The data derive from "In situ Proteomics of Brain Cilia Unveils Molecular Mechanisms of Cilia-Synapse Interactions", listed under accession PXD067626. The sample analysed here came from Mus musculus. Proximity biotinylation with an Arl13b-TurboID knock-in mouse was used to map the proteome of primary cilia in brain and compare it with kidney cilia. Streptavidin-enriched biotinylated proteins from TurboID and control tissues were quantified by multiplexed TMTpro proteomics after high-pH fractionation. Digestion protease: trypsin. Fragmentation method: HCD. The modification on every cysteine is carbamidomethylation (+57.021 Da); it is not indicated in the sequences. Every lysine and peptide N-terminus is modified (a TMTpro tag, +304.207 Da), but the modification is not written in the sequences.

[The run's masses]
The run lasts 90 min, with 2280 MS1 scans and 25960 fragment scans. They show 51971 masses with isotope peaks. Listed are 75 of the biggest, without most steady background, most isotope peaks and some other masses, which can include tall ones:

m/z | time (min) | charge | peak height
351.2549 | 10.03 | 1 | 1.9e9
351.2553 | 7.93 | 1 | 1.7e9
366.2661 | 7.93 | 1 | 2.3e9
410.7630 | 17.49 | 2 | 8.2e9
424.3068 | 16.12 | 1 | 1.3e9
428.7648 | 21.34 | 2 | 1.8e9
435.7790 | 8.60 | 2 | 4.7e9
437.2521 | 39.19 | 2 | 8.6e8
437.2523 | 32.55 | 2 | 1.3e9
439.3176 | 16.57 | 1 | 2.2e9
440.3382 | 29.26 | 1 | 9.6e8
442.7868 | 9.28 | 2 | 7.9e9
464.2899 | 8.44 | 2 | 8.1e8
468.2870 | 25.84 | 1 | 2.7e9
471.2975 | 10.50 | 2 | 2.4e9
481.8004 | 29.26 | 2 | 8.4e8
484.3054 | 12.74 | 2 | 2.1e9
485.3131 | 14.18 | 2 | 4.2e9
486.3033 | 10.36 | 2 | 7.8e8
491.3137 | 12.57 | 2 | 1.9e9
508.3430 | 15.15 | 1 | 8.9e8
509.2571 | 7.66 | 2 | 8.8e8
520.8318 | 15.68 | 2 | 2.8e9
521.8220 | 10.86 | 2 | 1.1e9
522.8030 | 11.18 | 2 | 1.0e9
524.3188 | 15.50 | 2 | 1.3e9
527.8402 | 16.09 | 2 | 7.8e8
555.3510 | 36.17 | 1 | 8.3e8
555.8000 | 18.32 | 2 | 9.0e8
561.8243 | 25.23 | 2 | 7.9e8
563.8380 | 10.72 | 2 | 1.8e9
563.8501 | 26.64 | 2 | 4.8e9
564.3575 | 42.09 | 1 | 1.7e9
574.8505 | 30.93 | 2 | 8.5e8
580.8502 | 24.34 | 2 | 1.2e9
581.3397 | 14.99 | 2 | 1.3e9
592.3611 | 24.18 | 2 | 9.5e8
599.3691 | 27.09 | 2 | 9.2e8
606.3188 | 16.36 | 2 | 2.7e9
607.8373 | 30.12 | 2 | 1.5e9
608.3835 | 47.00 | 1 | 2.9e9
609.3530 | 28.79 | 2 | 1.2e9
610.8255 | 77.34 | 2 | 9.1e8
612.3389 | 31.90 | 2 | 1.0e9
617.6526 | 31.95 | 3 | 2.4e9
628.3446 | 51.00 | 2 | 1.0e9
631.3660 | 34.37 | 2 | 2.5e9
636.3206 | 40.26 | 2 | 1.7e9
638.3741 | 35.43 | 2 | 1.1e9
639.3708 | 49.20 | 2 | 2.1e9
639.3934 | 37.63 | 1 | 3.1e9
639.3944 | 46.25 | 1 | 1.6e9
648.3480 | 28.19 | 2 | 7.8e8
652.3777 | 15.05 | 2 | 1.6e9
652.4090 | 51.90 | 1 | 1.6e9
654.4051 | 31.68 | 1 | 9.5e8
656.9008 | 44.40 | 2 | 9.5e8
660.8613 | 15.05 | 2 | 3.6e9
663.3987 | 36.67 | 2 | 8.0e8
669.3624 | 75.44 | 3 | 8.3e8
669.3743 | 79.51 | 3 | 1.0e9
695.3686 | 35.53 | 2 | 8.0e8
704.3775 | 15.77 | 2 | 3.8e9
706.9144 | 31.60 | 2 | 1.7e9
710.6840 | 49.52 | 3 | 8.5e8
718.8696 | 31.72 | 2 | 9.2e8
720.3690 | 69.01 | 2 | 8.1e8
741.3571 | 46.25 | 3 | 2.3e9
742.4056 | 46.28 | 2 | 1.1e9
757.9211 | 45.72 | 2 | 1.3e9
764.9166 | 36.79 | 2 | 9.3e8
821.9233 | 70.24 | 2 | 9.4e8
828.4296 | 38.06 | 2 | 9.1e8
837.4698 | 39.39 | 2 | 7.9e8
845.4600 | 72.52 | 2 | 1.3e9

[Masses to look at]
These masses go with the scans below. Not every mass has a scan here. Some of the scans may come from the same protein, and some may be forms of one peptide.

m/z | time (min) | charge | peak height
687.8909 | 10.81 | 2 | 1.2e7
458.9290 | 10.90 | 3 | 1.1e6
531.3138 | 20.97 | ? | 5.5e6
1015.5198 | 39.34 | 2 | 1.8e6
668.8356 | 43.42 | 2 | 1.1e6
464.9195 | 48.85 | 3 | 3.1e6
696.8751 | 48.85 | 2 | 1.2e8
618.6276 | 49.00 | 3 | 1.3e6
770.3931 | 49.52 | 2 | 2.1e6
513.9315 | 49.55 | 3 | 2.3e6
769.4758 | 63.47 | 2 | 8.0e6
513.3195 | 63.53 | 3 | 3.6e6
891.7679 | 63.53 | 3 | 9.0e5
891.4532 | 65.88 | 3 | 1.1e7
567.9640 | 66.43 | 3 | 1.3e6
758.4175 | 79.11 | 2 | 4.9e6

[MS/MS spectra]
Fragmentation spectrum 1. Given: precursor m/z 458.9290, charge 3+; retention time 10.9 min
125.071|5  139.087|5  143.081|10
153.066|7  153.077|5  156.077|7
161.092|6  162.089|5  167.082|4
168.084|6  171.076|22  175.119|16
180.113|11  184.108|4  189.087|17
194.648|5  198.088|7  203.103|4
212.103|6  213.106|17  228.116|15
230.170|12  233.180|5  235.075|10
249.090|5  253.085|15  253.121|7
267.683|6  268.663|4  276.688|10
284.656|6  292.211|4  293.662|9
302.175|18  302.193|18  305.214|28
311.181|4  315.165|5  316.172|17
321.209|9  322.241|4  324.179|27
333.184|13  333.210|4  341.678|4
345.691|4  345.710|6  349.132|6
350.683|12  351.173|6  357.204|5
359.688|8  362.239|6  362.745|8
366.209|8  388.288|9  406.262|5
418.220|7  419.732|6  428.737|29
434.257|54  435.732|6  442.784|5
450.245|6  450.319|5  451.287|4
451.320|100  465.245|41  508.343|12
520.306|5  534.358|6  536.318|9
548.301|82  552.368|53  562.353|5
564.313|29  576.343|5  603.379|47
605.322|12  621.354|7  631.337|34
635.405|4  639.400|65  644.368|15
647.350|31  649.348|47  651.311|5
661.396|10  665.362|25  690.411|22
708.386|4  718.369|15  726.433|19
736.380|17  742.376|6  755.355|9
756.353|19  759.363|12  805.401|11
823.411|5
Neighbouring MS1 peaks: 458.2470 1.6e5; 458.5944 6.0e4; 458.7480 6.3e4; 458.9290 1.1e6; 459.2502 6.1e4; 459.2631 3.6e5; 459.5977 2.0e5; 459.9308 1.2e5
Candidates, best first:
1) ENTSSTK (99%)
From: Synergin gamma (Synrg, Q5SV85)
Marked peaks:
mz,ion
267.683,y2-H2O++
276.688,y2++
305.214,intact tag
406.262,a1
434.257,b1
451.320,y1
520.306,a2
534.358,y2-H2O
548.301,b2
552.368,y2
621.354,a3
631.337,b3-H2O
639.400,y3
649.348,b3
708.386,a4
718.369,b4-H2O
726.433,y4
736.380,b4
805.401,b5-H2O
823.411,b5

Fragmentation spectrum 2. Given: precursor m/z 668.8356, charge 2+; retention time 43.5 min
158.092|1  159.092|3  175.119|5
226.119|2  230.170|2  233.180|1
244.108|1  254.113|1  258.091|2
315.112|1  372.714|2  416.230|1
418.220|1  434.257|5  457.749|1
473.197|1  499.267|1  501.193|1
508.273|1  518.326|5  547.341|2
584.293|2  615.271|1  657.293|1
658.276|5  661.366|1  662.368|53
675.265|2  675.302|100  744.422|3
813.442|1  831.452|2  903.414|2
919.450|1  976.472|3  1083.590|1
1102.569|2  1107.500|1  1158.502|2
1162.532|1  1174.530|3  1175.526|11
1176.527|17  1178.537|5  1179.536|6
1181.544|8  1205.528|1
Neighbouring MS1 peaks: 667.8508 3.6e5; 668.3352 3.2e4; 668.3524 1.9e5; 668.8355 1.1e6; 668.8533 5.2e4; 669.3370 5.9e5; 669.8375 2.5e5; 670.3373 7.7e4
Candidates, best first:
1) EIDPCGWR (99%)
From: Striatin-interacting proteins 2 (Strip2, Q8C9H6)
Marked peaks:
mz,ion
158.092,y1-NH3
159.092,W immonium
175.119,y1
244.108,GW internal
258.091,PC internal
315.112,PCG internal
418.220,y3
434.257,b1
501.193,PCGW internal
547.341,b2
658.276,y5-NH3
662.368,b3
675.302,y5
903.414,y7
919.450,b5
976.472,b6

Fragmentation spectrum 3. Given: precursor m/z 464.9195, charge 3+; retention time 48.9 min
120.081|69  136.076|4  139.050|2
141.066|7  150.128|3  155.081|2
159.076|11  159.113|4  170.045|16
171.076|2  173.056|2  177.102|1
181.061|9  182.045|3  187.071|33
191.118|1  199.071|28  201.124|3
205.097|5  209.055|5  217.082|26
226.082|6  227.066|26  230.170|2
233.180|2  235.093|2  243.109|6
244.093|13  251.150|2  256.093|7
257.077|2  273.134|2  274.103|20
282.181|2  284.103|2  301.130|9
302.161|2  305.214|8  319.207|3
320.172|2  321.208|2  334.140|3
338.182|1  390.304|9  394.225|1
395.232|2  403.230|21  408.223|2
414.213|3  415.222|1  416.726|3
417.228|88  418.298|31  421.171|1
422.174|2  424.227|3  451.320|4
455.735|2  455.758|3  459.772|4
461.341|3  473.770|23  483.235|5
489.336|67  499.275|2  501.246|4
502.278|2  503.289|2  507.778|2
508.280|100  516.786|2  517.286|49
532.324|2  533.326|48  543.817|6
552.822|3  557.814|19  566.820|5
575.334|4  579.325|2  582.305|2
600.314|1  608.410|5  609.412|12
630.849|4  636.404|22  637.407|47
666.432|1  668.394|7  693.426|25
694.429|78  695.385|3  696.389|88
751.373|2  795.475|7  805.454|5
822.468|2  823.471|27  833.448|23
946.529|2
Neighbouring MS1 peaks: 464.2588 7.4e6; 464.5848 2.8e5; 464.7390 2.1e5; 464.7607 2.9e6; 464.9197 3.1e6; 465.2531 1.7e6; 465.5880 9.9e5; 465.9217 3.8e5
Candidates, best first:
1) LDYHISVQN (99%)
From: ATP synthase peripheral stalk subunit b, mitochondrial (Atp5pb, Q9CQQ7)
Marked peaks:
mz,ion
136.076,Y immonium
201.124,IS internal
243.109,y2-H2O
244.093,y2-NH3
251.150,HI internal
273.134,YH-CO internal
301.130,YH internal
305.214,intact tag
320.172,HIS-H2O internal
338.182,HIS internal
390.304,a1
408.223,b4-H2O++
414.213,YHI internal
417.228,b4++
418.298,b1
473.770,b5++
501.246,YHIS internal
508.280,b6-H2O++
517.286,b6++
533.326,b2
557.814,b7-H2O++
566.820,b7++
630.849,b8++
668.394,a3
696.389,b3
805.454,a4
833.448,b4
946.529,b5

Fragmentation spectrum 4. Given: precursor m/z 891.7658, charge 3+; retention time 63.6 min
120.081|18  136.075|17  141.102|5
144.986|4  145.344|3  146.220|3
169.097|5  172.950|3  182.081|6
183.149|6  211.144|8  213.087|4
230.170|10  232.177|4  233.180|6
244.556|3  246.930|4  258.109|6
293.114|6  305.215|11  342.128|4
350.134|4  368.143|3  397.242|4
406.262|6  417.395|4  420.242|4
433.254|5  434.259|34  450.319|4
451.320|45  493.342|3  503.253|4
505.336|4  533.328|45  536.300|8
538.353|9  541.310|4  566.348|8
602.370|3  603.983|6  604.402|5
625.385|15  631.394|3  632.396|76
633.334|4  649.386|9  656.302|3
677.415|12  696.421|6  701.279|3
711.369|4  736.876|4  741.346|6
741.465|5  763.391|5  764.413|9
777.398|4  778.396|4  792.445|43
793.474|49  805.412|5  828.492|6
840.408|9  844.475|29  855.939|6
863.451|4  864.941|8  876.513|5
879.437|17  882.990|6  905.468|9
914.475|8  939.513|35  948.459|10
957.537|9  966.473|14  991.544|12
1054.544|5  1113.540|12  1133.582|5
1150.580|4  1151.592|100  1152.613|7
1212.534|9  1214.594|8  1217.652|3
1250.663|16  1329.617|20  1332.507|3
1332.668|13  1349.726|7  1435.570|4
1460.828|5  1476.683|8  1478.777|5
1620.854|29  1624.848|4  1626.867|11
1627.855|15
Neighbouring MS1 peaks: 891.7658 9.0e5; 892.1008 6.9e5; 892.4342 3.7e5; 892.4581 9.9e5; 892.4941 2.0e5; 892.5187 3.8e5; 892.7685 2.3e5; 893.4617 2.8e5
Candidates, best first:
1) SGSIDDSFTDFQEM[Oxidation]PASSK (99%)
From: Synergin gamma (Synrg, Q5SV85)
Marked peaks:
mz,ion
120.081,F immonium
305.215,intact tag
350.134,DSF internal
397.242,y5++
451.320,y1
536.300,b3
538.353,y2
625.385,y3
649.386,b4
696.421,y4
764.413,b5
793.474,y5
876.513,y6-CH4SO
879.437,b6
948.459,b7-H2O
966.473,b7
1113.540,b8
1214.594,b9
1329.617,b10
1476.683,b11
Likely interfering peptide: EVVPDFPEDK, charge 2, m/z 891.99; its peaks: b2 533.328, y2 566.348, b3 632.396, y4 792.445, b5 844.475, y5 939.513, b6 991.544, y6 1054.544, y7 1151.592, y8 1250.663, b9 1332.668, y9 1349.726

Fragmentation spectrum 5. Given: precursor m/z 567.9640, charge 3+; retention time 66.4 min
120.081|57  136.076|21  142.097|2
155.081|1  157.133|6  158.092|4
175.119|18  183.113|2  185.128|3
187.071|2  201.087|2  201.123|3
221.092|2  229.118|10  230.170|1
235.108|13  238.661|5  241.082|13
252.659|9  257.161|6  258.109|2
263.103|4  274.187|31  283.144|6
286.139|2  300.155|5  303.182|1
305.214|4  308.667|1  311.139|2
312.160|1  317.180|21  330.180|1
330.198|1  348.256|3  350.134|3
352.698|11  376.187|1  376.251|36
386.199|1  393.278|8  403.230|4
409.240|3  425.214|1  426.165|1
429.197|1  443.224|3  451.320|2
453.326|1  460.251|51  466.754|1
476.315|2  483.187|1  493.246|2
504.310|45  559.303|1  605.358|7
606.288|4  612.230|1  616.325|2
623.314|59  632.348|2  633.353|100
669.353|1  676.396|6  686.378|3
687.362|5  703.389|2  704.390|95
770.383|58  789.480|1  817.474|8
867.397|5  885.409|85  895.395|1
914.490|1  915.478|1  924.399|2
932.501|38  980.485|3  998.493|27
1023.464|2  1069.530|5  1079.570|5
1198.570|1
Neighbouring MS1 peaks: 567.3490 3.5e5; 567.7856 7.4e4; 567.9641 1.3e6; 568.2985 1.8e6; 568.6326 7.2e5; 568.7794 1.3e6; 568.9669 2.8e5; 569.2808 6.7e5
Candidates, best first:
1) AQEALDFYGEVR (99%)
From: Phosphatidylinositol 3,4,5-trisphosphate 3-phosphatase and dual-specificity protein phosphatase PTEN (Pten, O08586)
Marked peaks:
mz,ion
120.081,F immonium
136.076,Y immonium
157.133,AL-CO internal
158.092,y1-NH3
175.119,y1
185.128,AL internal
187.071,GE internal
201.087,EA internal
201.123,LD-CO internal
221.092,YG internal
229.118,LD internal
235.108,DF-CO internal
257.161,y2-NH3
258.109,QE internal
263.103,DF internal
274.187,y2
283.144,FY-CO internal
286.139,GEV internal
300.155,ALD internal
305.214,intact tag
311.139,FY internal
312.160,y5++
348.256,a1
350.134,YGE internal
376.187,LDF internal
376.251,b1
386.199,y3-NH3
403.230,y3
426.165,DFY internal
429.197,EALD internal
443.224,y4-NH3
460.251,y4
476.315,a2
483.187,DFYG internal
504.310,b2
605.358,a3
606.288,y5-NH3
616.325,b3-NH3
623.314,y5
633.353,b3
676.396,a4
686.378,b4-H2O
687.362,b4-NH3
704.390,b4
770.383,y6
789.480,a5
817.474,b5
867.397,y7-H2O
885.409,y7
914.490,b6-H2O
915.478,b6-NH3
932.501,b6
980.485,y8-H2O
998.493,y8
1069.530,y9
1079.570,b7
1198.570,y10

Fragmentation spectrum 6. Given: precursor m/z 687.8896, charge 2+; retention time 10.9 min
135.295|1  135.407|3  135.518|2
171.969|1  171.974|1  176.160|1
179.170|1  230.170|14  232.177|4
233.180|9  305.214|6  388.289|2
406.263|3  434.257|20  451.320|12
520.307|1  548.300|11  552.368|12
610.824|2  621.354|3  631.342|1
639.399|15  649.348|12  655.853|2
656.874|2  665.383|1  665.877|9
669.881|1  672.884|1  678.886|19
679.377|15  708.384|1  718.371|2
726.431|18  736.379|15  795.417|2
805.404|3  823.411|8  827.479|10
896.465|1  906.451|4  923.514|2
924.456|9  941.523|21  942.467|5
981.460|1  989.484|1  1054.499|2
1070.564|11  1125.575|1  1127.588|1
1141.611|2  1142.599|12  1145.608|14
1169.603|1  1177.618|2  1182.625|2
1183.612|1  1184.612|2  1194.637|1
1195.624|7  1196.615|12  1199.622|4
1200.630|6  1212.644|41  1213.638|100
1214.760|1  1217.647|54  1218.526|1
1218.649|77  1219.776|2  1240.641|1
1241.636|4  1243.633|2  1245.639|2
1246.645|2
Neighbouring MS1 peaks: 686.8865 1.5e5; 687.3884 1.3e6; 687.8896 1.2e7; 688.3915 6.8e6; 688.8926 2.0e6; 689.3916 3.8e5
Same neutral mass as scan 1, in a different charge state and at about the same time. The peaks in common include scan 1's b2, b3, b4, b5, y1, y2, y3 and y4.
Candidates, best first:
1) ENTSSTK (99%)
From: Synergin gamma (Synrg, Q5SV85)
Marked peaks:
mz,ion
305.214,intact tag
406.263,a1
434.257,b1
451.320,y1
520.307,a2
548.300,b2
552.368,y2
621.354,a3
631.342,b3-H2O
639.399,y3
649.348,b3
678.886,p-H2O++
679.377,p-NH3++
708.384,a4
718.371,b4-H2O
726.431,y4
736.379,b4
795.417,a5
805.404,b5-H2O
823.411,b5
827.479,y5
896.465,a6
906.451,b6-H2O
923.514,y6-H2O
924.456,b6
941.523,y6

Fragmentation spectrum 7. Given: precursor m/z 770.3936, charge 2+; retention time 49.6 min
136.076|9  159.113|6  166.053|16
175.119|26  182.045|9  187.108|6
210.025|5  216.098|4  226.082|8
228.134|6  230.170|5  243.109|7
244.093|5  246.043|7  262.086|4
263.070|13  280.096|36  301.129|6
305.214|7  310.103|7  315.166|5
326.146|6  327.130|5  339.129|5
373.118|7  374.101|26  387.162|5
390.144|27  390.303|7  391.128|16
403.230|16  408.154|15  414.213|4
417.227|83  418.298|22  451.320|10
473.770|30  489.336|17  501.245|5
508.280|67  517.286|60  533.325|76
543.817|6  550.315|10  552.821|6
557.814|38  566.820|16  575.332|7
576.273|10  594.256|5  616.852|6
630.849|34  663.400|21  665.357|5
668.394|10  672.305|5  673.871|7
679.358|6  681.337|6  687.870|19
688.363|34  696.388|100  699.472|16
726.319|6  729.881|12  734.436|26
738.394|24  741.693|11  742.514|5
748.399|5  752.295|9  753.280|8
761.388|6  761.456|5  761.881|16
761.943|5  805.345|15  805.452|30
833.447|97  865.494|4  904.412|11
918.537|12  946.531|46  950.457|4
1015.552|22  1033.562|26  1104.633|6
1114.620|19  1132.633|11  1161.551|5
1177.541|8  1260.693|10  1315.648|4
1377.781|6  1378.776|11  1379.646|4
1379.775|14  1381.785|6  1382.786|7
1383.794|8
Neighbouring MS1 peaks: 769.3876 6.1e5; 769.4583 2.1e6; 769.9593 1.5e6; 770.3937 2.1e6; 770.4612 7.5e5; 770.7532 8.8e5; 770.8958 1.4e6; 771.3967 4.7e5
Compared with scan 3, the neutral mass is about 147.04 Da heavier. The peaks in common include that scan's b2, b3, b4, b5, b5++, b6++, b7++ and b8++.
Candidates, best first:
1) LDYHISVQNM[Oxidation] (99%)
From: ATP synthase peripheral stalk subunit b, mitochondrial (Atp5pb, Q9CQQ7)
Marked peaks:
mz,ion
136.076,Y immonium
159.113,SV-CO internal
166.053,y1
187.108,SV internal
216.098,y2-CH4SO
228.134,VQ internal
243.109,QN internal
262.086,y2-H2O
263.070,y2-NH3
280.096,y2
301.129,YH internal
305.214,intact tag
315.166,SVQ internal
390.144,y3-H2O
390.303,a1
391.128,y3-NH3
408.154,y3
414.213,YHI internal
418.298,b1
473.770,b5++
501.245,YHIS internal
508.280,b6-H2O++
517.286,b6++
533.325,b2
557.814,b7-H2O++
566.820,b7++
594.256,y5
630.849,b8++
668.394,a3
679.358,b9-NH3++
687.870,b9++
696.388,b3
738.394,p-CH4SO++
761.388,p-H2O++
761.881,p-NH3++
805.452,a4
833.447,b4
918.537,a5
946.531,b5
1015.552,b6-H2O
1033.562,b6
1104.633,a7
1114.620,b7-H2O
1132.633,b7
1260.693,b8

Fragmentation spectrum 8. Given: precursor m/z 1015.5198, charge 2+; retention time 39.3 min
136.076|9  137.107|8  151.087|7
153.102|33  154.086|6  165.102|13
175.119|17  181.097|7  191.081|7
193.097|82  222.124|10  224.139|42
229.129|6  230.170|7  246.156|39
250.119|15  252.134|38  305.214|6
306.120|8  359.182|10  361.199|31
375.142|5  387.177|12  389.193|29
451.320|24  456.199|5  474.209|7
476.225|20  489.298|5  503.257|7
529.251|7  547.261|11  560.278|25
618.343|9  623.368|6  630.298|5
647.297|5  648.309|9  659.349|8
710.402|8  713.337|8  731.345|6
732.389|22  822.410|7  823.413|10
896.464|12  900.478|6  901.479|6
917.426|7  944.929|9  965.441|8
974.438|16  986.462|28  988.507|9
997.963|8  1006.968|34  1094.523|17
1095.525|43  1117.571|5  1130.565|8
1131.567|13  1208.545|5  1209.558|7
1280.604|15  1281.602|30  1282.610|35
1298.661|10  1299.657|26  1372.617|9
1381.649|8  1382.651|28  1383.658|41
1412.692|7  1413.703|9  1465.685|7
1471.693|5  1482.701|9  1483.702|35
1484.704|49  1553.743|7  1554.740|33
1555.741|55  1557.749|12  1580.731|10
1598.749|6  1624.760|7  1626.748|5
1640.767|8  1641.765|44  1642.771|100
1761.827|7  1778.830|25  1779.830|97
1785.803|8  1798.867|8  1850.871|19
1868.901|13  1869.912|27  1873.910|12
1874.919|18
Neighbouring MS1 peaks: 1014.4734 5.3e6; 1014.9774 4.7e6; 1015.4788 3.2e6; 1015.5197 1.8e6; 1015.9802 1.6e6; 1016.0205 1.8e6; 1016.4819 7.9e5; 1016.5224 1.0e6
Candidates, best first:
1) PSENPASFGESGDK (85%)
From: Synergin gamma (Synrg, Q5SV85)
Marked peaks:
mz,ion
305.214,intact tag
451.320,y1
489.298,b2
618.343,b3
623.368,y3
710.402,y4
732.389,b4
822.410,y5-NH3
896.464,y6
900.478,b6
1130.565,y8
1298.661,y10
1412.692,y11
1413.703,y11 isotope

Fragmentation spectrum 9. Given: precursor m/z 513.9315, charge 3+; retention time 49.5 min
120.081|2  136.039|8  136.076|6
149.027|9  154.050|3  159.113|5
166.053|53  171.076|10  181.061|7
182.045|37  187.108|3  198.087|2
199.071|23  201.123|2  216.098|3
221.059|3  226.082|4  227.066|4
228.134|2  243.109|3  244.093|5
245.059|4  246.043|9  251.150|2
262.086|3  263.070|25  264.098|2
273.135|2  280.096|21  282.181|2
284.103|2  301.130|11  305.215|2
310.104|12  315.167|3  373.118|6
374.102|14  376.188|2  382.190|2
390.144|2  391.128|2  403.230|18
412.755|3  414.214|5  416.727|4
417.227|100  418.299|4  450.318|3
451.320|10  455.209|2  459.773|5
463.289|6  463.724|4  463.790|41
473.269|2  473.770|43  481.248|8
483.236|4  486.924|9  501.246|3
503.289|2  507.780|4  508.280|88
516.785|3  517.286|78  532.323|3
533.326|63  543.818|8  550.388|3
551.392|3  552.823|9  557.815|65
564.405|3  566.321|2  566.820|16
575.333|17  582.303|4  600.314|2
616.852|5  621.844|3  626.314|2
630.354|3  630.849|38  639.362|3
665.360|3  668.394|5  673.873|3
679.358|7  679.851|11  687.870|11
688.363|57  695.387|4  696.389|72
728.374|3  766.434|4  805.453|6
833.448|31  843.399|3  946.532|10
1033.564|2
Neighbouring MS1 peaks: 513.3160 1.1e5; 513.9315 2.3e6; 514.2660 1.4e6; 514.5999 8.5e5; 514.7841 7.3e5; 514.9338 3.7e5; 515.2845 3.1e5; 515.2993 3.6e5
The same neutral mass as scan 7, at another charge and at about the same time. The peaks in common include scan 7's b5++, b6, b6++, b7++, b8++, b9++, y1 and y2.
Candidates, best first:
1) LDYHISVQNM[Oxidation] (99%)
From: ATP synthase peripheral stalk subunit b, mitochondrial (Atp5pb, Q9CQQ7)
Marked peaks:
mz,ion
136.076,Y immonium
159.113,SV-CO internal
166.053,y1
187.108,SV internal
201.123,IS internal
216.098,y2-CH4SO
228.134,VQ internal
243.109,QN internal
251.150,HI internal
262.086,y2-H2O
263.070,y2-NH3
273.135,YH-CO internal
280.096,y2
301.130,YH internal
305.215,intact tag
315.167,SVQ internal
390.144,y3-H2O
391.128,y3-NH3
414.214,YHI internal
417.227,b4++
418.299,b1
473.770,b5++
501.246,YHIS internal
508.280,b6-H2O++
517.286,b6++
533.326,b2
557.815,b7-H2O++
566.820,b7++
621.844,b8-H2O++
630.849,b8++
668.394,a3
679.358,b9-NH3++
687.870,b9++
696.389,b3
805.453,a4
833.448,b4
946.532,b5
1033.564,b6

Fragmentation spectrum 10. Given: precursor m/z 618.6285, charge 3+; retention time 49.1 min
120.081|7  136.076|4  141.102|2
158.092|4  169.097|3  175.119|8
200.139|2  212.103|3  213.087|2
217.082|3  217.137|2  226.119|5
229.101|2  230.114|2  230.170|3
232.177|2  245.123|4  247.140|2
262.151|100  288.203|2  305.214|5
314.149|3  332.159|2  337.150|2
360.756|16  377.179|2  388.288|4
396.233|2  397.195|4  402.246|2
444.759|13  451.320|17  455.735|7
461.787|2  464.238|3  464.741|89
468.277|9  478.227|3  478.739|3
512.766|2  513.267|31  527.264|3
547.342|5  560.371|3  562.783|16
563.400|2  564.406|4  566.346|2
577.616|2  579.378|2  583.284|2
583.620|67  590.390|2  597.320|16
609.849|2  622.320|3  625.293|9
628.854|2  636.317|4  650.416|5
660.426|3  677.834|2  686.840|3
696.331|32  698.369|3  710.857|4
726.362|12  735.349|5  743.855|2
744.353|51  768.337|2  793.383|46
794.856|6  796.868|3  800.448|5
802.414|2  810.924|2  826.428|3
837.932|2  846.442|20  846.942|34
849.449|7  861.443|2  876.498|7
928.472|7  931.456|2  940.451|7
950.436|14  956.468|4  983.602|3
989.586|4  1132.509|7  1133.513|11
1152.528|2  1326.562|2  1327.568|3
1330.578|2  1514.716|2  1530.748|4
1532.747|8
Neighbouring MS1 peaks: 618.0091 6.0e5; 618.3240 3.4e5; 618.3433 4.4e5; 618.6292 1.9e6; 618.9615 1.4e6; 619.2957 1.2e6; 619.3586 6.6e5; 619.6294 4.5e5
Candidates, best first: unknown

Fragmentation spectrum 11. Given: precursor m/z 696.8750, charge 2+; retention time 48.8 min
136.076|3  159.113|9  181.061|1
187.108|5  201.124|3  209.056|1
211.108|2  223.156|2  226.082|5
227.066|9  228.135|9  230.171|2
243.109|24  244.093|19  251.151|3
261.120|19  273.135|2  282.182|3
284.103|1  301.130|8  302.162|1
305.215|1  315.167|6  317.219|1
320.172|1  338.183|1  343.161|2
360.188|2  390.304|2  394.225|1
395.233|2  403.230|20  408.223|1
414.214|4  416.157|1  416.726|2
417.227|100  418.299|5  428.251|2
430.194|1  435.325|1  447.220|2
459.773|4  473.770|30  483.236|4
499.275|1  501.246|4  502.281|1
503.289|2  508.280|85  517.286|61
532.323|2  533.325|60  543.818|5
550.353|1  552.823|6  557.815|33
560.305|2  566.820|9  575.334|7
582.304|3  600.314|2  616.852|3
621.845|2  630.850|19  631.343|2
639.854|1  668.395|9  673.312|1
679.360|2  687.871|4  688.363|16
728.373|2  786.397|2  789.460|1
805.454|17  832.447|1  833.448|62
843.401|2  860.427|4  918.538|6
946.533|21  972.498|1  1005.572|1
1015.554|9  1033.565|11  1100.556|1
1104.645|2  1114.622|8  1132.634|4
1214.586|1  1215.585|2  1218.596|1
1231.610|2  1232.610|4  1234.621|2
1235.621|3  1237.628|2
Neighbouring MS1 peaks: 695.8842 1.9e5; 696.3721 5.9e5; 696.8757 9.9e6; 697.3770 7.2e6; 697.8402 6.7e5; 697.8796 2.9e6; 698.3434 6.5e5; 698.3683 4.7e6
Same neutral mass as scan 3, at another charge and at about the same time. Shared peaks include that scan's b2, b4, b4++, b5, b5++, b6++, b7++ and b8++.
Candidates, best first:
1) LDYHISVQN (99%)
From: ATP synthase peripheral stalk subunit b, mitochondrial (Atp5pb, Q9CQQ7)
Marked peaks:
mz,ion
136.076,Y immonium
159.113,SV-CO internal
187.108,SV internal
201.124,IS internal
223.156,HI-CO internal
228.135,VQ internal
243.109,y2-H2O
244.093,y2-NH3
251.151,HI internal
261.120,y2
273.135,YH-CO internal
301.130,YH internal
305.215,intact tag
315.167,SVQ internal
320.172,HIS-H2O internal
338.183,HIS internal
343.161,y3-NH3
360.188,y3
390.304,a1
408.223,b4-H2O++
414.214,YHI internal
416.157,DYH internal
417.227,b4++
418.299,b1
428.251,ISVQ internal
430.194,y4-NH3
447.220,y4
473.770,b5++
501.246,YHIS internal
508.280,b6-H2O++
517.286,b6++
533.325,b2
557.815,b7-H2O++
560.305,y5
566.820,b7++
621.845,b8-H2O++
630.850,b8++
668.395,a3
679.360,y6-H2O
687.871,p-H2O++
688.363,p-NH3++
805.454,a4
833.448,b4
843.401,y7-NH3
860.427,y7
918.538,a5
946.533,b5
1005.572,a6
1015.554,b6-H2O
1033.565,b6
1104.645,a7
1114.622,b7-H2O
1132.634,b7

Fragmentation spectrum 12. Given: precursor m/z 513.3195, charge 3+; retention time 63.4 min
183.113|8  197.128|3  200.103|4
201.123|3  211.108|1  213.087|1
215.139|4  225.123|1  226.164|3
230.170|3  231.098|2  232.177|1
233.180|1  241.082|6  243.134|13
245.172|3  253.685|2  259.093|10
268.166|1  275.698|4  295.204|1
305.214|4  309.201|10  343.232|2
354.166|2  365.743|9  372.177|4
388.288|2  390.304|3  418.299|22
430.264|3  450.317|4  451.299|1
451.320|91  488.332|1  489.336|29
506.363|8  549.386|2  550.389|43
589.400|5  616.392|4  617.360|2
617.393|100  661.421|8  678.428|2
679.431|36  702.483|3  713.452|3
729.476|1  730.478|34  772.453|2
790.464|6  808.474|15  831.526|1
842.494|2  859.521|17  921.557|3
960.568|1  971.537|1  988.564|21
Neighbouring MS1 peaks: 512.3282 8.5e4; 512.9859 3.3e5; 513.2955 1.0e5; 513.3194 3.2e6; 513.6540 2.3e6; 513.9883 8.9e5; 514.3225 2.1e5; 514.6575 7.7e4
Candidates, best first:
1) IAQLEEVK (99%)
From: ATP synthase peripheral stalk subunit b, mitochondrial (Atp5pb, Q9CQQ7)
Marked peaks:
mz,ion
200.103,AQ internal
215.139,LE-CO internal
225.123,LE-H2O internal
226.164,y1++
231.098,EE-CO internal
241.082,EE-H2O internal
243.134,LE internal
259.093,EE internal
275.698,y2++
305.214,intact tag
354.166,LEE-H2O internal
372.177,LEE internal
390.304,a1
418.299,b1
451.320,y1
489.336,b2
550.389,y2
589.400,a3
617.393,b3
661.421,y3-H2O
679.431,y3
702.483,a4
713.452,b4-NH3
730.478,b4
790.464,y4-H2O
808.474,y4
831.526,a5
842.494,b5-NH3
859.521,b5
921.557,y5
960.568,a6
971.537,b6-NH3
988.564,b6

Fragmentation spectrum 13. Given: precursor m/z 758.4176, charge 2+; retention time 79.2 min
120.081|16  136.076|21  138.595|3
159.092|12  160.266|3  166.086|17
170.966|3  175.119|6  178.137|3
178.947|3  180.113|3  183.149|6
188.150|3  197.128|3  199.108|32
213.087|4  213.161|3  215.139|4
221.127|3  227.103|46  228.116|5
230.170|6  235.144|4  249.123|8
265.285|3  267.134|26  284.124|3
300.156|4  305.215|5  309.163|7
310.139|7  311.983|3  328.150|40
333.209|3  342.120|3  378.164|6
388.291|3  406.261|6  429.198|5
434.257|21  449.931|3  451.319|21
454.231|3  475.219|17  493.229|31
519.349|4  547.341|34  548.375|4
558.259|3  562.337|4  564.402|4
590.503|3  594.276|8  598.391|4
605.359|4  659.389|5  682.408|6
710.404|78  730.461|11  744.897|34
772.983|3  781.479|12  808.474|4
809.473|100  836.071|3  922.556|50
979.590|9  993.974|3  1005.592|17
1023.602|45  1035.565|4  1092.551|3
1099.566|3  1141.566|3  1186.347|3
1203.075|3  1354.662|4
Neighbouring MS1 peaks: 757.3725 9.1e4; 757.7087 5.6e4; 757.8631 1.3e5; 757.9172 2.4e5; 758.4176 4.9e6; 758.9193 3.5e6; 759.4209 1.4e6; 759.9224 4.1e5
Candidates, best first:
1) EIYVITPETF (99%)
From: ATP synthase peripheral stalk subunit b, mitochondrial (Atp5pb, Q9CQQ7)
Marked peaks:
mz,ion
120.081,F immonium
136.076,Y immonium
166.086,y1
197.128,IT-H2O internal
199.108,TP internal
213.161,VI internal
215.139,IT internal
227.103,PE internal
249.123,y2-H2O
267.134,y2
305.215,intact tag
310.139,TPE-H2O internal
328.150,TPE internal
378.164,y3-H2O
406.261,a1
429.198,TPET internal
434.257,b1
475.219,y4-H2O
493.229,y4
519.349,a2
547.341,b2
594.276,y5
682.408,a3
710.404,b3
781.479,a4
809.473,b4
922.556,b5
1005.592,b6-H2O
1023.602,b6

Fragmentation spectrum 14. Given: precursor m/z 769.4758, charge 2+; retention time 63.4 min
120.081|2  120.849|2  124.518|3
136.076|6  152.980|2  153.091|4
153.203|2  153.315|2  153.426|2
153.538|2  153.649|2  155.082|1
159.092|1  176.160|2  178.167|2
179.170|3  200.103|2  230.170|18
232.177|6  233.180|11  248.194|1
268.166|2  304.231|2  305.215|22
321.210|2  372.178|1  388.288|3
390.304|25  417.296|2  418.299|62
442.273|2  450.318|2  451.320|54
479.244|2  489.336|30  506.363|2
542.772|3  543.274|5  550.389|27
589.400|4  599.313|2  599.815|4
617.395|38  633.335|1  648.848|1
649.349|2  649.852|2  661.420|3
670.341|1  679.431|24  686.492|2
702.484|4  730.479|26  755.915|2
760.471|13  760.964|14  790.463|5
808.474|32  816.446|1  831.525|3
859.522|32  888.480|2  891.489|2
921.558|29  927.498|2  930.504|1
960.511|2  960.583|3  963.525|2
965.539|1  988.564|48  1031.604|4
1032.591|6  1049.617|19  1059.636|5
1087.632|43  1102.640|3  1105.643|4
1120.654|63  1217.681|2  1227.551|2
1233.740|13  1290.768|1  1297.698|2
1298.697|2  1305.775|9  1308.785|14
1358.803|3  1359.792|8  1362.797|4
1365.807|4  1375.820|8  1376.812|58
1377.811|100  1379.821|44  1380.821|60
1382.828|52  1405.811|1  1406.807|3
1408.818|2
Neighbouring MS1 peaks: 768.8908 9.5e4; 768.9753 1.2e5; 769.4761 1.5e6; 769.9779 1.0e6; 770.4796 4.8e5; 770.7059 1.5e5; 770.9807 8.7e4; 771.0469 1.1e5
The same neutral mass as scan 12, at another charge and at about the same time. Recurring here: that scan's b4, b5, b6, y1, y2, y3, y4 and y5.
Candidates, best first:
1) IAQLEEVK (99%)
From: ATP synthase peripheral stalk subunit b, mitochondrial (Atp5pb, Q9CQQ7)
Marked peaks:
mz,ion
200.103,AQ internal
305.215,intact tag
372.178,LEE internal
390.304,a1
418.299,b1
451.320,y1
489.336,b2
550.389,y2
589.400,a3
617.395,b3
661.420,y3-H2O
679.431,y3
702.484,a4
730.479,b4
760.471,p-H2O++
760.964,p-NH3++
790.463,y4-H2O
808.474,y4
831.525,a5
859.522,b5
921.558,y5
988.564,b6
1031.604,y6-H2O
1032.591,y6-NH3
1049.617,y6
1059.636,a7
1087.632,b7
1102.640,y7-H2O
1120.654,y7

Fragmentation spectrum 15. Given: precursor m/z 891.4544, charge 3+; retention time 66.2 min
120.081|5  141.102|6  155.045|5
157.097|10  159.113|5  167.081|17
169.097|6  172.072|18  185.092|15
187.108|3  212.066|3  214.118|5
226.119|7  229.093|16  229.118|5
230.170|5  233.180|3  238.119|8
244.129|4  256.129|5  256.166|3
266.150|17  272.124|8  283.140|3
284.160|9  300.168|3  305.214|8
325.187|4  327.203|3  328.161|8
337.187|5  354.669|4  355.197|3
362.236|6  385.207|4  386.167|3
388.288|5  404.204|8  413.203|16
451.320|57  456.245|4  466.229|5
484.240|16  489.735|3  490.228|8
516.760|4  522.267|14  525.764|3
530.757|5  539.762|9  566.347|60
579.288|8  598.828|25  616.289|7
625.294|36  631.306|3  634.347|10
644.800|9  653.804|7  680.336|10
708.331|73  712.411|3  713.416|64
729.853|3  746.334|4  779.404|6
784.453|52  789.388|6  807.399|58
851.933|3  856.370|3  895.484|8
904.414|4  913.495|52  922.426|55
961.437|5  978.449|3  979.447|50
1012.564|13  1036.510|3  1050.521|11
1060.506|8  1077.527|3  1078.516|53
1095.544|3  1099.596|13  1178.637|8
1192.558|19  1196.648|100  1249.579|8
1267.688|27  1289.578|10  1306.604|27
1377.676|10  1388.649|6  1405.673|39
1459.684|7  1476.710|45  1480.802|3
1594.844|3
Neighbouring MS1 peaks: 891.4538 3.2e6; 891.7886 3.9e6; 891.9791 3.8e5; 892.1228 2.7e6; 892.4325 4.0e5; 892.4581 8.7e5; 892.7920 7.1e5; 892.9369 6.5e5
Candidates, best first:
1) GCGEVN[Deamidated]GVNGGVAPSVEAFDK (99%)
From: Adenylyl cyclase-associated protein 2 (Cap2, Q9CYT6)
Marked peaks:
mz,ion
120.081,F immonium
141.102,AP-CO internal
157.097,GV internal
159.113,SV-CO internal
167.081,PS-H2O internal
169.097,AP internal
172.072,NG internal
185.092,PS internal
187.108,SV internal
214.118,VN internal
229.093,NGG internal
229.118,EV internal
238.119,APS-H2O internal
256.129,APS internal
266.150,PSV-H2O internal
272.124,VN[Deamidated]G internal
284.160,PSV internal
305.214,intact tag
325.187,GVAP internal
328.161,GVNG internal
355.197,VAPS internal
362.236,b1
386.167,N[Deamidated]GVN internal
413.203,PSVE internal
451.320,y1
484.240,PSVEA internal
522.267,b2
566.347,y2
579.288,b3
598.828,y8++
631.306,PSVEAF internal
634.347,y9++
680.336,a4
708.331,b4
713.416,y3
779.404,a5
784.453,y4
789.388,b5-H2O
807.399,b5
895.484,y5-H2O
904.414,b6-H2O
913.495,y5
922.426,b6
961.437,b7-H2O
979.447,b7
1012.564,y6
1050.521,a8
1060.506,b8-H2O
1078.516,b8
1099.596,y7
1178.637,y8-H2O
1192.558,b9
1196.648,y8
1249.579,b10
1267.688,y9
1289.578,b11-NH3
1306.604,b11
1377.676,a12
1388.649,b12-NH3
1405.673,b12
1459.684,b13-NH3
1476.710,b13
1480.802,y12
1594.844,y13

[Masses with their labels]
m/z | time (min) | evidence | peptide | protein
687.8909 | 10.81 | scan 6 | ENTSSTK | Synrg
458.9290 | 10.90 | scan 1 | ENTSSTK | Synrg
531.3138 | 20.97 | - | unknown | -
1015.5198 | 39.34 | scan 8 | PSENPASFGESGDK | Synrg
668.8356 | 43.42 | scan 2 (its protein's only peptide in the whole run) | EIDPCGWR | Strip2 (rests on one peptide)
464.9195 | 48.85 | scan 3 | LDYHISVQN | Atp5pb
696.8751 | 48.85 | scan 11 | LDYHISVQN | Atp5pb
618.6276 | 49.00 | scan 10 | unknown | -
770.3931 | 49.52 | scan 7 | LDYHISVQNM[Oxidation] | Atp5pb
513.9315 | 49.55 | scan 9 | LDYHISVQNM[Oxidation] | Atp5pb
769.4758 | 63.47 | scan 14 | IAQLEEVK | Atp5pb
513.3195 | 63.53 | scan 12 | IAQLEEVK | Atp5pb
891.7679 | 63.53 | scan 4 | SGSIDDSFTDFQEM[Oxidation]PASSK | Synrg
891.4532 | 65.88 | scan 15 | GCGEVN[Deamidated]GVNGGVAPSVEAFDK | Cap2
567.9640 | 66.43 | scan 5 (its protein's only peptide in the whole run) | AQEALDFYGEVR | Pten (rests on one peptide)
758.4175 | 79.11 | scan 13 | EIYVITPETF | Atp5pb

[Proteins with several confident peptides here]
- Scans 1, 4, 6 and 8: 3 peptides of Synergin gamma (Synrg, Q5SV85). These scans cover residues 465-483, 521-534 and 757-763 of its 1306 residues.
- Scans 3, 7, 9, 11, 12, 13 and 14: 4 peptides of ATP synthase peripheral stalk subunit b, mitochondrial (Atp5pb, Q9CQQ7). These scans cover residues 91-100, 132-139 and 197-206 of its 256 residues.